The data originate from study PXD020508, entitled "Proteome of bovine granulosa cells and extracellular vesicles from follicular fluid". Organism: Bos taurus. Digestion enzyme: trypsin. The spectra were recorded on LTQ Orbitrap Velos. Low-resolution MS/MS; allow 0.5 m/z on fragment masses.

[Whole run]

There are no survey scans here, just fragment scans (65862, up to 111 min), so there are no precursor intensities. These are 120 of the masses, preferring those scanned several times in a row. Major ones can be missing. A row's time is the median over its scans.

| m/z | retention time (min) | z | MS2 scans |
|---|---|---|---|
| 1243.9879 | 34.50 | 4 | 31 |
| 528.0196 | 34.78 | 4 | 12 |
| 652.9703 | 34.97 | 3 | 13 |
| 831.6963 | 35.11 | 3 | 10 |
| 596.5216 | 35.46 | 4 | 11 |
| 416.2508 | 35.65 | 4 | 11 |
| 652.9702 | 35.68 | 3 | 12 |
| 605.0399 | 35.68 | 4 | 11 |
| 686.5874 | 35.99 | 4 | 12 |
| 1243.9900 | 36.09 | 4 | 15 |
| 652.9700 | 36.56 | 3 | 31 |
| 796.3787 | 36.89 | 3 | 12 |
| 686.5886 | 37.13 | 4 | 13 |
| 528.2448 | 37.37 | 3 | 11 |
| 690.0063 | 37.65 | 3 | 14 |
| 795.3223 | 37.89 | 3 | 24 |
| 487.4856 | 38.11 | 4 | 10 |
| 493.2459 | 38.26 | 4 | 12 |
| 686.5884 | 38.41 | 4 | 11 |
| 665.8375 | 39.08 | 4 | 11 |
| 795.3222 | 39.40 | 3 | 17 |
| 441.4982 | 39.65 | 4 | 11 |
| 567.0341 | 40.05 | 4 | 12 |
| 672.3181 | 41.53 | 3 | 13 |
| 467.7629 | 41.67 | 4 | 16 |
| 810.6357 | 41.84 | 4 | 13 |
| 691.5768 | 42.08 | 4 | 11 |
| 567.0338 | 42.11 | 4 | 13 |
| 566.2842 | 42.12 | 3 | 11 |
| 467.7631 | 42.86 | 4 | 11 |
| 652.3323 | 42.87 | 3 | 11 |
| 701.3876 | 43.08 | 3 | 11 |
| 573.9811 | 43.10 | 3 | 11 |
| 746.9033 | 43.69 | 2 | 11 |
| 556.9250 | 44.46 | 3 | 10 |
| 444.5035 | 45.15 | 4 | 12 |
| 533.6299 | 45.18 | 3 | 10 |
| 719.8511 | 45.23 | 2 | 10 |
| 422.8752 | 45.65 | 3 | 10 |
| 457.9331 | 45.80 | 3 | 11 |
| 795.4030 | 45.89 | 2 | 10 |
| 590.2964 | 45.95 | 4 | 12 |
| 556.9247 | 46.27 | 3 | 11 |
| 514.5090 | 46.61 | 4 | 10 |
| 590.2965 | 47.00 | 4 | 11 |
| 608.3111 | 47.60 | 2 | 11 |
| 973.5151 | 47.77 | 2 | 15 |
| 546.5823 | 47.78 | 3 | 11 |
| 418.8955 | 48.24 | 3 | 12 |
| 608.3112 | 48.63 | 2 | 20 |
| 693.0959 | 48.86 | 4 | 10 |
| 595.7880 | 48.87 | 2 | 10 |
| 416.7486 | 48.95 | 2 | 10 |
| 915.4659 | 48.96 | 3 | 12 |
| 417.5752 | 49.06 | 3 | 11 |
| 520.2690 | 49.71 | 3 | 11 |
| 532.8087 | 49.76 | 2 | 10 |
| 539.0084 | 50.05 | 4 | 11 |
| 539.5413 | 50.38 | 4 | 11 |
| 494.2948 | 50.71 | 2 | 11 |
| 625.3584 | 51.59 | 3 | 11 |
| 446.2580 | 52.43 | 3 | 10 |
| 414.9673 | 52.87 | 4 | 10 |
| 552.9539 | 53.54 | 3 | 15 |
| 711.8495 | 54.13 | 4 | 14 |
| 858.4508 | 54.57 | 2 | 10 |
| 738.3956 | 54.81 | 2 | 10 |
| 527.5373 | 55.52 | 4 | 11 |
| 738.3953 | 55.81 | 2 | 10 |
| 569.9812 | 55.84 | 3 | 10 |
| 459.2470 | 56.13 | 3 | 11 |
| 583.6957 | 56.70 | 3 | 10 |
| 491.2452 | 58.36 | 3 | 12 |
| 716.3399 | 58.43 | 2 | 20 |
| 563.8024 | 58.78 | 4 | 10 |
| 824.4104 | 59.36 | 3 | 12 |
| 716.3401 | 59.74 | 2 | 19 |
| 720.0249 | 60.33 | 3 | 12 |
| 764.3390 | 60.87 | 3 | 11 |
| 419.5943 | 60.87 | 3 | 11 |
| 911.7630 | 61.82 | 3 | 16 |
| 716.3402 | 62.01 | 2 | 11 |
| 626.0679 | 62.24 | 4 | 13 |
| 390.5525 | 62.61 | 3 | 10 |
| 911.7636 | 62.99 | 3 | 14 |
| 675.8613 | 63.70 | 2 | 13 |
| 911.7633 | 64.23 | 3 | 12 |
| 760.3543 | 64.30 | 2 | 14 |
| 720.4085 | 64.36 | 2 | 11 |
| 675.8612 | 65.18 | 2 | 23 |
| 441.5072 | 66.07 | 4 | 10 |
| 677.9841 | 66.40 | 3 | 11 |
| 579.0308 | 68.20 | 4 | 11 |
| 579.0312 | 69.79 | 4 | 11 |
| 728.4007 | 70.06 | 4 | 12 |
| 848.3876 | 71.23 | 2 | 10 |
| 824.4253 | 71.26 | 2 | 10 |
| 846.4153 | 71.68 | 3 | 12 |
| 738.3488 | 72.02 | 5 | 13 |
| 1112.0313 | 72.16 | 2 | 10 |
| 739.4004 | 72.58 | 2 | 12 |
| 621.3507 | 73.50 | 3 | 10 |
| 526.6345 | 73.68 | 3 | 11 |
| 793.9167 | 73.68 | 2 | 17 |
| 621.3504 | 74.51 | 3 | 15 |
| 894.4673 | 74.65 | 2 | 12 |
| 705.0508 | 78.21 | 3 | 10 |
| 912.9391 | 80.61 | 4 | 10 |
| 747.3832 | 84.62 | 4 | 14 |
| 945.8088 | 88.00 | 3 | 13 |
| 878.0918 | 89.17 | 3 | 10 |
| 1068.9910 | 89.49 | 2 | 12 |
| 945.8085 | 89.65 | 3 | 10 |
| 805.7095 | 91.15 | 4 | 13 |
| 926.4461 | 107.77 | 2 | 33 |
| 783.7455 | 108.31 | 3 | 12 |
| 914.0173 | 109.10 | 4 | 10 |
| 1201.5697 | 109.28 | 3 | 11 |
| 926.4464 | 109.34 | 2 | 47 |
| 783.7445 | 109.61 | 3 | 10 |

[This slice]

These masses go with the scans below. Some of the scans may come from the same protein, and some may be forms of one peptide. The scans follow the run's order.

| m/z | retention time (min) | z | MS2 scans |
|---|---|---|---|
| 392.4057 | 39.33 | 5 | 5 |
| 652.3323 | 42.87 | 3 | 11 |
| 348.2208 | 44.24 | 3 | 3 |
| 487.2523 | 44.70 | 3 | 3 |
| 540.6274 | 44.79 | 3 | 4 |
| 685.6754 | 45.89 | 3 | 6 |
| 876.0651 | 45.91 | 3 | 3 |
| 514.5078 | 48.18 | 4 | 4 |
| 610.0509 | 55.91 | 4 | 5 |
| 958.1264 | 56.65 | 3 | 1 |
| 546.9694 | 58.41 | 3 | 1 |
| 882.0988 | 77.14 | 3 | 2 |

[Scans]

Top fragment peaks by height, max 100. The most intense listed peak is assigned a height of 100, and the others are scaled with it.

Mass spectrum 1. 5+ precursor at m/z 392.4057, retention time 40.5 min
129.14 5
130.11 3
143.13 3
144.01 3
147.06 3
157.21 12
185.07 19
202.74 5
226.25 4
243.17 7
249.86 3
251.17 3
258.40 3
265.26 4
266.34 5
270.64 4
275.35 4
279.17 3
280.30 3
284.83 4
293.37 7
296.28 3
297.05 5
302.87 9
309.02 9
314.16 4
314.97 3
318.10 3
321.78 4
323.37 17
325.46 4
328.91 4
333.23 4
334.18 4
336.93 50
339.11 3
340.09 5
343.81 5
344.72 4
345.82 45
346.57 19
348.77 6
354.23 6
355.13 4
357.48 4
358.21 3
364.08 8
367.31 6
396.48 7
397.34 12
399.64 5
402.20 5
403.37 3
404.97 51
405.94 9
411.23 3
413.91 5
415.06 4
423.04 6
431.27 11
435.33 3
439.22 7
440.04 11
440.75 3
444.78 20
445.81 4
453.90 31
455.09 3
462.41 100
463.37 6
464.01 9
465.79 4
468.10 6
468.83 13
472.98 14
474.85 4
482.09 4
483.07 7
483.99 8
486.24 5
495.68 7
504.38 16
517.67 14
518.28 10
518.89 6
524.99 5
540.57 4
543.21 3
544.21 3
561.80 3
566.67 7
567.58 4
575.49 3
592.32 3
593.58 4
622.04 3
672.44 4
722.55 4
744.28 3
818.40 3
Assigned peaks:
147.06  y1+
157.21  a2+
185.07  b2+
302.87  b8+++
314.16  b3+
323.37  y5++
345.82  b9+++ or y8-H2O+++
397.34  b7++
404.97  y6++
444.78  b8-H2O++
453.90  b8++
462.41  y7++
Sequences that fit:
* ALEHKVDLEDYKNQQK: secure
From: Fibrinogen alpha chain (FGA, P02672)

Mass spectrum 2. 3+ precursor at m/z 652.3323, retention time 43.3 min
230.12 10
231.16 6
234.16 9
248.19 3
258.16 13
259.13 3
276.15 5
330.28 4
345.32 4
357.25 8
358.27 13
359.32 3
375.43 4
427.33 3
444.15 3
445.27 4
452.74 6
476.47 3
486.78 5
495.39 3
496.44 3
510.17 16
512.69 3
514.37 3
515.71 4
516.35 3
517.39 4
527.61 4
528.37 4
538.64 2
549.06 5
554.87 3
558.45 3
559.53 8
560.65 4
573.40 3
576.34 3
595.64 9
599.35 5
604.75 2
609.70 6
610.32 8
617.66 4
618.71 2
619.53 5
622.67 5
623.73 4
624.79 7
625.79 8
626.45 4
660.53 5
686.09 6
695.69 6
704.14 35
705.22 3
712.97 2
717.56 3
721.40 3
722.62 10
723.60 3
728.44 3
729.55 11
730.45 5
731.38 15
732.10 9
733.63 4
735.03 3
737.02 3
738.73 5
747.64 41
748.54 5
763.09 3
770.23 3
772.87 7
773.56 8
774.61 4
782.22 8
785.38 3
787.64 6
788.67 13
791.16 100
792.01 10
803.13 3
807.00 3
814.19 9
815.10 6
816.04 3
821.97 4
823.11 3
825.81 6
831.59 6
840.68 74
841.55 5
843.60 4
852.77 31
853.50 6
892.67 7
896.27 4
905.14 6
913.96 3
Assigned peaks:
234.16  y2+
258.16  b2-H2O+
276.15  b2+
358.27  b3-NH3+
359.32  b3-NH3+ 13C
510.17  y10++
559.53  y11++
595.64  b11-H2O++ or b11-NH3++
610.32  y12++
704.14  y14++
731.38  y8-NH3+ or b15-H2O++
747.64  y15++
791.16  y16++
840.68  y17++
Sequences that fit:
* QFVSSSTTVNRGGSAIESK: secure
From: Fibrinogen alpha chain (FGA, P02672)

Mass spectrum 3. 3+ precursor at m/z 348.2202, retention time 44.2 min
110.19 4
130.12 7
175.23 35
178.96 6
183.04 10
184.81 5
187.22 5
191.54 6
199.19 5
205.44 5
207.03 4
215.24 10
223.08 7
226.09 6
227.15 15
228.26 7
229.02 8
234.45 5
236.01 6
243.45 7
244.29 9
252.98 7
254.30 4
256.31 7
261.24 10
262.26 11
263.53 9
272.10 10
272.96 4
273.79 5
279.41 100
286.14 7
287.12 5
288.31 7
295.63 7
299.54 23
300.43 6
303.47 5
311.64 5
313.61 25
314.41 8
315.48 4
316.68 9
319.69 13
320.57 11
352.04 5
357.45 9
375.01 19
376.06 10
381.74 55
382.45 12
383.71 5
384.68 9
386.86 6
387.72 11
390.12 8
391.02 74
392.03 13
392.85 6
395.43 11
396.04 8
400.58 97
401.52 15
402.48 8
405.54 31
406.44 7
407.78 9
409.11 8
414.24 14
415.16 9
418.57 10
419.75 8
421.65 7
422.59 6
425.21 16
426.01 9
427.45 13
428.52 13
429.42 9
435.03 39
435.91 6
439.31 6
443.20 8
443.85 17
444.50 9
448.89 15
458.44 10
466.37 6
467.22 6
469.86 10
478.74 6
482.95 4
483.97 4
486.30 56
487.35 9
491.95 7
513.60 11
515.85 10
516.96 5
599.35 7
Assigned peaks:
175.23  y1+
227.15  b2-NH3+
279.41  y4++
400.58  y6++
435.03  b7++
444.50  y3+
486.30  b4+
487.35  b4+ 13C
599.35  b5+
Sequences that fit:
* SRIEILRR: probable
From: Fibrinogen alpha chain (FGA, P02672)

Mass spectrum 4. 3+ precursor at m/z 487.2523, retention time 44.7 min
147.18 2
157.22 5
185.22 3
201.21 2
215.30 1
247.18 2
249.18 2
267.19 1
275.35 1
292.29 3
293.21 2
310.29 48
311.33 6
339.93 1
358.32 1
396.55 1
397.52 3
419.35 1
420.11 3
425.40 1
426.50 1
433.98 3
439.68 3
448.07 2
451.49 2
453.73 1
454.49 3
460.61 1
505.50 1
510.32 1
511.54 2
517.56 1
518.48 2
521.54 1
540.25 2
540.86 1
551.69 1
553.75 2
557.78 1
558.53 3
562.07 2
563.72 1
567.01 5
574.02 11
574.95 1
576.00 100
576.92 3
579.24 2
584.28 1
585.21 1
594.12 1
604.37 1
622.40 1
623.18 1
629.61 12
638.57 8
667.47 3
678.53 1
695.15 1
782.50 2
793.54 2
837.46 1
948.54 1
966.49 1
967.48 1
Assigned peaks:
157.22  a2+
185.22  b2+
292.29  y2-H2O+
310.29  y2+
397.52  b7++
451.49  b4+
567.01  b10-H2O++
574.02  y9++
576.00  b10++
629.61  y10-H2O++
638.57  y10++
667.47  y5+
Sequences that fit:
* ALEHKVDLEDYK: secure
From: Fibrinogen alpha chain (FGA, P02672)

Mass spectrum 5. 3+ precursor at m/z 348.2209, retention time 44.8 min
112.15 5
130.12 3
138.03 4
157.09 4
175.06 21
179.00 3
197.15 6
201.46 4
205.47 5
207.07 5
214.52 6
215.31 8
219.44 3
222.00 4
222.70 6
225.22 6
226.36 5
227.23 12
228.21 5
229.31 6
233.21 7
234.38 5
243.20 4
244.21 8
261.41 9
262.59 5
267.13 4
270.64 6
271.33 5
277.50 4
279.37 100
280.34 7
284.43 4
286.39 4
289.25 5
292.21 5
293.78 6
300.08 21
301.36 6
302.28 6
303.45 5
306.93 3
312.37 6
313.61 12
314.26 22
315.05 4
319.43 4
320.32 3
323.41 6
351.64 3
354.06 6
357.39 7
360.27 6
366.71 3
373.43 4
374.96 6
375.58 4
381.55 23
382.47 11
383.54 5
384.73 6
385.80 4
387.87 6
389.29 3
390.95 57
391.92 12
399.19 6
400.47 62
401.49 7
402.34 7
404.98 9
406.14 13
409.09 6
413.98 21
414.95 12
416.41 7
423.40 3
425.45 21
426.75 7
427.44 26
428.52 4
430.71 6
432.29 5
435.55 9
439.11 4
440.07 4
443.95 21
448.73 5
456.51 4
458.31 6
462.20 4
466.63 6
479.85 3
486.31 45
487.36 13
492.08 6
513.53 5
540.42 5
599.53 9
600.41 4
Same precursor as scan 3. The peaks in common include scan 3's b4+, b5+, y1+, y4++ and y6++.
Assigned peaks:
175.06  y1+
227.23  b2-NH3+
244.21  b2+
279.37  y4++
300.08  b5++
314.26  y2-NH3+
400.47  y6++
486.31  b4+
487.36  b4+ 13C
599.53  b5+
600.41  b5+ 13C
Sequences that fit:
* SRIEILRR: secure
From: Fibrinogen alpha chain (FGA, P02672)

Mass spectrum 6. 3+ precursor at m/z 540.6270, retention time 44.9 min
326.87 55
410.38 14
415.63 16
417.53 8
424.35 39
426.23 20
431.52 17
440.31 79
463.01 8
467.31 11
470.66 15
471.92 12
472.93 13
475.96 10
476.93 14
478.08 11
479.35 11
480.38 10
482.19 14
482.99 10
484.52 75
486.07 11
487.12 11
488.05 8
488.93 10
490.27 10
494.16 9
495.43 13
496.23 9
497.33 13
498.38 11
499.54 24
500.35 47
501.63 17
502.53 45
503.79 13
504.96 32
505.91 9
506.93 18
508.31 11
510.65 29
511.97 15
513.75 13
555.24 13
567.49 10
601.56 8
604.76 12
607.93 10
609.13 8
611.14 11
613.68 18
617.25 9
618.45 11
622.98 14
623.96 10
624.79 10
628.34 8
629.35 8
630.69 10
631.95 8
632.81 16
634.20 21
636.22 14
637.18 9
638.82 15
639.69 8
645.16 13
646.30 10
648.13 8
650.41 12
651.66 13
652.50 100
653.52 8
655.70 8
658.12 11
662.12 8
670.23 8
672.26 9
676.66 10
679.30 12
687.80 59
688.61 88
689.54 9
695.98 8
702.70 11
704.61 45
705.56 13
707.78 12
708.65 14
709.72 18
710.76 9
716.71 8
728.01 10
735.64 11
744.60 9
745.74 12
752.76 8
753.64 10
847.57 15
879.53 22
Assigned peaks:
326.87  y5++
475.96  y8++ or b9-H2O++
484.52  b4+ or b9++
632.81  y11++
652.50  y5+
653.52  y5+ 13C
670.23  b6+
Sequences that fit:
* ELIQSVLGQNYDIK: favoured
From: Tetratricopeptide repeat domain 6 (TTC6, A0A3Q1LVR0), if the peptide is right

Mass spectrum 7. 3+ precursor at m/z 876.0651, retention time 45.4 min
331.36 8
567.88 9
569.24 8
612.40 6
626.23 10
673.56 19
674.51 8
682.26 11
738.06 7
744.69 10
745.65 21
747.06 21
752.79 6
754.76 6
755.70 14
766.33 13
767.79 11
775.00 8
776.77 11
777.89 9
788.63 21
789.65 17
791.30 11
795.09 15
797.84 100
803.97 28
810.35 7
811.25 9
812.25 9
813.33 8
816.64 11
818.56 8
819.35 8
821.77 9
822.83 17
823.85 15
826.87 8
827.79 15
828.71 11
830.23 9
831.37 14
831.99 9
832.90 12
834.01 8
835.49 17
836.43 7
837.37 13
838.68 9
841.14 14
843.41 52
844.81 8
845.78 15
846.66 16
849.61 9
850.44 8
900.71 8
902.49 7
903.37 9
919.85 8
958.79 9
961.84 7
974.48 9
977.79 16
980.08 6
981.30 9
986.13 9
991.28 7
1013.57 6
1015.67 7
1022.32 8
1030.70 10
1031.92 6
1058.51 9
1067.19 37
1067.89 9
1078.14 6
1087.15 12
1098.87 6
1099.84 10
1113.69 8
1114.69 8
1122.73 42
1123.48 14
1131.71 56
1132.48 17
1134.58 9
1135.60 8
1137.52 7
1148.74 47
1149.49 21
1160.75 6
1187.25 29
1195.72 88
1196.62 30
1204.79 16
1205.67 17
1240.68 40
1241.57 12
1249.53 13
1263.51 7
Assigned peaks:
331.36  y3+
791.30  y7+
795.09  b14++
797.84  y14++
838.68  b15++
1148.74  b20++
1240.68  b22++
Sequences that fit:
* EEKDTGEENARVETSC(+57.02)ESPFLAK: probable
From: Microtubule-associated protein (MAP2, F1MEW3)

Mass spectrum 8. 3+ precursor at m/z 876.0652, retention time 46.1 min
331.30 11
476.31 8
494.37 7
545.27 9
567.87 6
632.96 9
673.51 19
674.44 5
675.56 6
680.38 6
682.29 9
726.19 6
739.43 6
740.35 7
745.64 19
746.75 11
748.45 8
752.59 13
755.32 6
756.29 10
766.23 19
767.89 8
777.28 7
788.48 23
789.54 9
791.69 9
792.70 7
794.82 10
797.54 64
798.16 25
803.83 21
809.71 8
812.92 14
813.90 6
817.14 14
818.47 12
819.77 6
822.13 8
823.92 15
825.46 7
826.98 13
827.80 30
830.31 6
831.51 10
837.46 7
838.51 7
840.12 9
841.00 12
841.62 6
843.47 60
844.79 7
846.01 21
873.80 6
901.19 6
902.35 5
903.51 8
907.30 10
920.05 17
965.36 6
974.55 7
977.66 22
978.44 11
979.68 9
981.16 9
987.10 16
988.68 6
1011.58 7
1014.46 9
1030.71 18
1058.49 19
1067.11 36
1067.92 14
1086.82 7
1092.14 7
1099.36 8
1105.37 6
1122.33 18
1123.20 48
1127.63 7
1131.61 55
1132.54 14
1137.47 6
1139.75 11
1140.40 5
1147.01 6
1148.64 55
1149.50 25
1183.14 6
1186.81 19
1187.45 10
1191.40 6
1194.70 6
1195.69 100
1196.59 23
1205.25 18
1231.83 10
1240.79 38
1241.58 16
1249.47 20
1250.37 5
The same precursor as scan 7. Shared peaks include that scan's b14++, b20++, b22++, y3+ and y14++.
Assigned peaks:
331.30  y3+
476.31  y8++
766.23  b20+++
794.82  b14++
798.16  y14++
827.80  b22+++
1014.46  b9-H2O+
1139.75  b20-H2O++ or y10+
1148.64  b20++
1205.25  b21++
1240.79  b22++
1249.47  y22++
Sequences that fit:
* EEKDTGEENARVETSC(+57.02)ESPFLAK: favoured
From: Microtubule-associated protein (MAP2, F1MEW3), if the peptide is right

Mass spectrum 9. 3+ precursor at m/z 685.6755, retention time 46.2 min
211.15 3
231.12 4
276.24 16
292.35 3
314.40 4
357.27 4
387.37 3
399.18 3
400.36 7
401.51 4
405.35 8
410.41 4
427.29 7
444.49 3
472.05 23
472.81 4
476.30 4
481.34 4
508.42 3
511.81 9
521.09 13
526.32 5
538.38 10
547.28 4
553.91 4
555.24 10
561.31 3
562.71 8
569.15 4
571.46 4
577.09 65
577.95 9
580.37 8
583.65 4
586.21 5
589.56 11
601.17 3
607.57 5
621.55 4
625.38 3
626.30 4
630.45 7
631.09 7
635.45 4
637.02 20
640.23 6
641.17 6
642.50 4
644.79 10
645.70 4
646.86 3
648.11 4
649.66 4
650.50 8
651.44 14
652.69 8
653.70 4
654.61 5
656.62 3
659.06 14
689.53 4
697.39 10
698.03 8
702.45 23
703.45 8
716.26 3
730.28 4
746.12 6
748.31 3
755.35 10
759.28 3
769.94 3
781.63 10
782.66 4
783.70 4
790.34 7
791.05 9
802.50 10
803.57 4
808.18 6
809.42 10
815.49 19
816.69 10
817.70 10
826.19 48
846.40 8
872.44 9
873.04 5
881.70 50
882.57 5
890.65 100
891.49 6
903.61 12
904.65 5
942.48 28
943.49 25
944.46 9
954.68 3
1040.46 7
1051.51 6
Assigned peaks:
276.24  y2+ or b2+
405.35  b3+
476.30  b4+
521.09  y9++
547.28  b5+
561.31  y5+
577.09  b10++
589.56  y10++
637.02  y17+++ or b17+++
689.53  y6+
697.39  y12++
755.35  y13++
781.63  y14-H2O++
802.50  y7+
803.57  y7+ 13C
826.19  y15++
881.70  b16-H2O++ or y16-H2O++
890.65  y16++ or b16++
903.61  y8+
904.65  y8+ 13C
Sequences that fit:
* FKEAADSEHHTLQALTEK: secure
From: Cytoskeleton associated protein 4 (CKAP4, F1ME65)

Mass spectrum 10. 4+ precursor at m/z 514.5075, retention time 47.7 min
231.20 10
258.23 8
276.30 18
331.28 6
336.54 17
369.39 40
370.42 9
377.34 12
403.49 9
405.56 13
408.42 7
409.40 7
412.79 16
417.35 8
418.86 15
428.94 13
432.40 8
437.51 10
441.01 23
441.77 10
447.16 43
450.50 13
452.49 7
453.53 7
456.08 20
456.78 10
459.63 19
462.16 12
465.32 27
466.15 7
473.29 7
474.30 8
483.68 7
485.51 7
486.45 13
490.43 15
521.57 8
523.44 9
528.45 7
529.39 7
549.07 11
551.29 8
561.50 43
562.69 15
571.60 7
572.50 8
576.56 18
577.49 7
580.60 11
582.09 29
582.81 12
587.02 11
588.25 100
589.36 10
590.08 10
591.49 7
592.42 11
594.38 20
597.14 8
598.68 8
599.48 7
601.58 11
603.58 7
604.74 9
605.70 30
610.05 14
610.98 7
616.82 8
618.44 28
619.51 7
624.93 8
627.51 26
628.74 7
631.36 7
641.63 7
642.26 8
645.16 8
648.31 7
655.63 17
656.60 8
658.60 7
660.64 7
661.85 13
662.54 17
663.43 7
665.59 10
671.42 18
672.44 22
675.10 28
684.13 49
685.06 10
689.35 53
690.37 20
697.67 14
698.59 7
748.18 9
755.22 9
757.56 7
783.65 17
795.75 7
The same neutral mass as scan 9, in a different charge state, but 2 min later. Shared peaks include that scan's y5+, y6+, y12++ and y13++.
Assigned peaks:
258.23  b2-H2O+ or y2-H2O+
276.30  y2+ or b2+
377.34  y3+
490.43  y4+
561.50  y5+
562.69  y5+ 13C
627.51  b11++
662.54  b6+
663.43  b6+ 13C
684.13  b12++
689.35  y6+
690.37  y6+ 13C
697.67  y12++
748.18  b13++
755.22  y13++
783.65  b14++
Sequences that fit:
* FKEAADSEHHTLQALTEK: secure
From: Cytoskeleton associated protein 4 (CKAP4, F1ME65)

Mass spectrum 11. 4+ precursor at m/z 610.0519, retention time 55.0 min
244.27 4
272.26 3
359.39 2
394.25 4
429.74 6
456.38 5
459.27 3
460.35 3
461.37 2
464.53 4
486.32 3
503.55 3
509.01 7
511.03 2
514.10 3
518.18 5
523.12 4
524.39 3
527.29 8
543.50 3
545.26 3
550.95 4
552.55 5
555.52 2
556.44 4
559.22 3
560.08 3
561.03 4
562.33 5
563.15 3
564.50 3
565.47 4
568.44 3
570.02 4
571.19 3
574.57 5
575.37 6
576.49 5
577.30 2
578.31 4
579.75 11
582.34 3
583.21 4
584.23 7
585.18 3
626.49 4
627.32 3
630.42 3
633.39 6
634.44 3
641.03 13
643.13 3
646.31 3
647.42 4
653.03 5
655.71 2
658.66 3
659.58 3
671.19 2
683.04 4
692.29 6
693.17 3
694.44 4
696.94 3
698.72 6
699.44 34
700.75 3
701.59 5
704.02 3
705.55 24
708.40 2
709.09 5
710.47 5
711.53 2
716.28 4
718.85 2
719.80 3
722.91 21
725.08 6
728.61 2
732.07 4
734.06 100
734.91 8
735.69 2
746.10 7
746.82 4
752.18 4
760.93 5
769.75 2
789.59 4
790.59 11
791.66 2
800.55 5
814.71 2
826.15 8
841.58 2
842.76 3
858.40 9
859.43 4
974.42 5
Assigned peaks:
272.26  b3+
527.29  y16+++
559.22  y5+
579.75  b12++
641.03  y13++
699.44  y21+++
705.55  y14++
716.28  b7+
722.91  y22+++
734.06  y15++
790.59  y16++
826.15  y17++
858.40  b9+
859.43  b9+ 13C
Sequences that fit:
* TGLAPEFAALGESGSSSSKTSTHSK: secure
From: Fibrinogen alpha chain (FGA, P02672)

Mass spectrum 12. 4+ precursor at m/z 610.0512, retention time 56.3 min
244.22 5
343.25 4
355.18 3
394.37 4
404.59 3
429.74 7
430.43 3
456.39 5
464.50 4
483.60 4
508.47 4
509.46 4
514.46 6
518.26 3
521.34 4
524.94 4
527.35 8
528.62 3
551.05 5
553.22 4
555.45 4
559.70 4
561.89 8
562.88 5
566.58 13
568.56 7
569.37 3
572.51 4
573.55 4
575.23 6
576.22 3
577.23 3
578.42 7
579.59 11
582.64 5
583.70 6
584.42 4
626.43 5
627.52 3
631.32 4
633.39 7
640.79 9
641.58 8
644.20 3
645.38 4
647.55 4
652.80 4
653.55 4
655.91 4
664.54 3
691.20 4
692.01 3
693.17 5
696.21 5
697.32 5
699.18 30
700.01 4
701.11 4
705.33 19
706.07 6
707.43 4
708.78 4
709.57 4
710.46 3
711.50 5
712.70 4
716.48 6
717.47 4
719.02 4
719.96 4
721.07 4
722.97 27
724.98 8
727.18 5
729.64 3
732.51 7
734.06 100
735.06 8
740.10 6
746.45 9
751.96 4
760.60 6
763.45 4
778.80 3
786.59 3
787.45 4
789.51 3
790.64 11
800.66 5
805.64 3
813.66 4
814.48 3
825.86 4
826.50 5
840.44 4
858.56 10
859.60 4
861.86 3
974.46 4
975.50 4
Same precursor as scan 11. Shared peaks include scan 11's b9+, b12++, y13++, y14++, y15++, y16++, y21+++ and y22+++.
Assigned peaks:
343.25  b4+
579.59  b12++
640.79  y13++
699.18  y21+++
705.33  y14++
722.97  y22+++
724.98  y15-H2O++
734.06  y15++
787.45  b8+
790.64  y16++
858.56  b9+
859.60  b9+ 13C
Sequences that fit:
* TGLAPEFAALGESGSSSSKTSTHSK: secure
From: Fibrinogen alpha chain (FGA, P02672)

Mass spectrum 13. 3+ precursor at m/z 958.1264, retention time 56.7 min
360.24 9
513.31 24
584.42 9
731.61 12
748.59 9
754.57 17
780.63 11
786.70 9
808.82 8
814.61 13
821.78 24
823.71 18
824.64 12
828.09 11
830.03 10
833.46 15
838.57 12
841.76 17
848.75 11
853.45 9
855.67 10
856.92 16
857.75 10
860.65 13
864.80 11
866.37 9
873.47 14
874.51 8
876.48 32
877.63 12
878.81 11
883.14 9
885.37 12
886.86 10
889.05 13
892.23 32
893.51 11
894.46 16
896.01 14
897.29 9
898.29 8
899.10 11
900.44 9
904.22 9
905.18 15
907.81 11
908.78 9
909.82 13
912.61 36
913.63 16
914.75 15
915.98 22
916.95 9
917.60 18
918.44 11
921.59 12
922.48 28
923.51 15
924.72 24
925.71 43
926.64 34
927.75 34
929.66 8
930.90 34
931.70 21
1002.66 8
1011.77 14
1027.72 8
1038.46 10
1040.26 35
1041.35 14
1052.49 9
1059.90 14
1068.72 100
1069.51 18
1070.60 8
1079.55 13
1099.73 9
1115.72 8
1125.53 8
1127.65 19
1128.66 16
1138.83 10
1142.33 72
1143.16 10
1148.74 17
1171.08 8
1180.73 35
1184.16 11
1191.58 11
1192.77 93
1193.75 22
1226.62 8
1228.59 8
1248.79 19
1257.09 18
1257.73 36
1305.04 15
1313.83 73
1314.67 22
Assigned peaks:
360.24  b3+
513.31  y5+
584.42  y6+
754.57  y8+
780.63  b15++
821.78  y17++
855.67  y9+
856.92  y18++
873.47  b17++
876.48  y27+++
912.61  y10+
913.63  y10+ 13C
925.71  y19++
1002.66  y21-H2O++
1011.77  y21++
1040.26  y22++
1068.72  y23++
1127.65  y12+
1128.66  y12+ 13C
1142.33  y24++
1180.73  b24++
1192.77  y25++
1226.62  y13+
1313.83  y14+ or y27++
Sequences that fit:
* M(+15.99)VLETFGGDGHARGDSVSQGTGLAPGSPR: secure
From: Fibrinogen alpha chain (FGA, P02672)

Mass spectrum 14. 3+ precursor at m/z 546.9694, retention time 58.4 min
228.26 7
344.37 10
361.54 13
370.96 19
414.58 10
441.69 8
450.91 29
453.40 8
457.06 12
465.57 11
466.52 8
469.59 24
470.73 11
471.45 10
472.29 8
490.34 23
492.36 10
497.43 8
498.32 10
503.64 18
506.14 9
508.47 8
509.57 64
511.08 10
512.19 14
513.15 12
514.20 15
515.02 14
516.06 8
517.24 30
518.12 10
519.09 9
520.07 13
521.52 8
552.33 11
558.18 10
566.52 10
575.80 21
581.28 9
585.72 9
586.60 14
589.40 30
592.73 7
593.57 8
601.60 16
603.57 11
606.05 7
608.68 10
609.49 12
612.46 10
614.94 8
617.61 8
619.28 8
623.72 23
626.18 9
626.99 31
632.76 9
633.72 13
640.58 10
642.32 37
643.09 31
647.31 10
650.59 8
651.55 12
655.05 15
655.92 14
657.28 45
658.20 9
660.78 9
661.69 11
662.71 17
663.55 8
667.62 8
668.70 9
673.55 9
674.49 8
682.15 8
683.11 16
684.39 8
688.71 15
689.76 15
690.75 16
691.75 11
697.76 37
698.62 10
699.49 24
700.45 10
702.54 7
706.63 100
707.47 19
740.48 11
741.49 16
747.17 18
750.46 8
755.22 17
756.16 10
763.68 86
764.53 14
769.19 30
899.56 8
Assigned peaks:
228.26  b2+
370.96  b6++
509.57  y12+++
552.33  y4+
601.60  b10++
642.32  y10++
683.11  b11++
699.49  y5+
700.45  y5+ 13C
706.63  y11++
740.48  b6+
747.17  b12++
763.68  y12++
899.56  y7+
Sequences that fit:
* INKLRDSLFNYQK: secure
From: Fibrinogen alpha chain (FGA, P02672)

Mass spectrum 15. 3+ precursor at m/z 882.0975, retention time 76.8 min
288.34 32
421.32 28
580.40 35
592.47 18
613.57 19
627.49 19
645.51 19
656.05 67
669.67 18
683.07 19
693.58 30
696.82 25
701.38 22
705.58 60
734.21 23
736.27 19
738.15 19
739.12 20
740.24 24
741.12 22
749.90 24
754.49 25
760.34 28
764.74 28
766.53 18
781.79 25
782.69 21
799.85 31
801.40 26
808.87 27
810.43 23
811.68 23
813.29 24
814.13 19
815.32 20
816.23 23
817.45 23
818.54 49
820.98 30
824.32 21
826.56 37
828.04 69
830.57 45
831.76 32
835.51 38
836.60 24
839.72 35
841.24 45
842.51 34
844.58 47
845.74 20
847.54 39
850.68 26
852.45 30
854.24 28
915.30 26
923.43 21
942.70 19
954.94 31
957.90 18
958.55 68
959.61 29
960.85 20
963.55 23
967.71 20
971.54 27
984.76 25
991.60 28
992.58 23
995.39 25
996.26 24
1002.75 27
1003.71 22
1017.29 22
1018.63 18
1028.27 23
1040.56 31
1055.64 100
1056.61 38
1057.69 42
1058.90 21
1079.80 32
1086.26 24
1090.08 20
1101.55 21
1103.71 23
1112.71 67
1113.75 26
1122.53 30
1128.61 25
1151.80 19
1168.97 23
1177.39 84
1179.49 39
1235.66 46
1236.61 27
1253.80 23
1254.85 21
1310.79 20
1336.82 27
Assigned peaks:
288.34  y2+
421.32  b3+
580.40  y4+
627.49  y10++
656.05  y11++
693.58  y5+
705.58  y12++
830.57  y6+
942.70  y16++
958.55  y7+
959.61  y7+ 13C
963.55  a8+
967.71  b17-H2O++
991.60  b8+
1055.64  y18++
1057.69  y8+
1112.71  y19++
1177.39  y20++
1179.49  b20++
1235.66  b21++ or b10+
1253.80  y10+
1254.85  y10+ 13C
1310.79  y11+
Sequences that fit:
* YKENPETEEDVGPVVQHIYELR: secure
From: Integrin alpha-V (ITGAV, P80746)

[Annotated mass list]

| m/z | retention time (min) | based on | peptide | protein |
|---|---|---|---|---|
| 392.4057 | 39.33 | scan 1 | ALEHKVDLEDYKNQQK | FGA |
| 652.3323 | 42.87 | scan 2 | QFVSSSTTVNRGGSAIESK | FGA |
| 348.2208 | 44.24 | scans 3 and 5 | SRIEILRR | FGA |
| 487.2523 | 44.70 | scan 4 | ALEHKVDLEDYK | FGA |
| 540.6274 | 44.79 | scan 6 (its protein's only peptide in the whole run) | ELIQSVLGQNYDIK (uncertain) | TTC6, if the peptide is right (rests on one peptide) |
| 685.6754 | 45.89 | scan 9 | FKEAADSEHHTLQALTEK | CKAP4 |
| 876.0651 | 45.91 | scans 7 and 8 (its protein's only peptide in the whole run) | EEKDTGEENARVETSC(+57.02)ESPFLAK | MAP2 (rests on one peptide) |
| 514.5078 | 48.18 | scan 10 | FKEAADSEHHTLQALTEK | CKAP4 |
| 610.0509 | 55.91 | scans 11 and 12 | TGLAPEFAALGESGSSSSKTSTHSK | FGA |
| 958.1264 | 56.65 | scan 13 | M(+15.99)VLETFGGDGHARGDSVSQGTGLAPGSPR | FGA |
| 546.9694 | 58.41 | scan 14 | INKLRDSLFNYQK | FGA |
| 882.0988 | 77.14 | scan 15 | YKENPETEEDVGPVVQHIYELR | ITGAV |

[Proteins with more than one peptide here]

- Scans 1, 2, 3, 4, 5, 11, 12, 13 and 14: 7 peptides of Fibrinogen alpha chain (FGA, P02672). These scans cover residues 88-100, 139-146, 190-205, 262-290 and 525-568 of its 615 residues.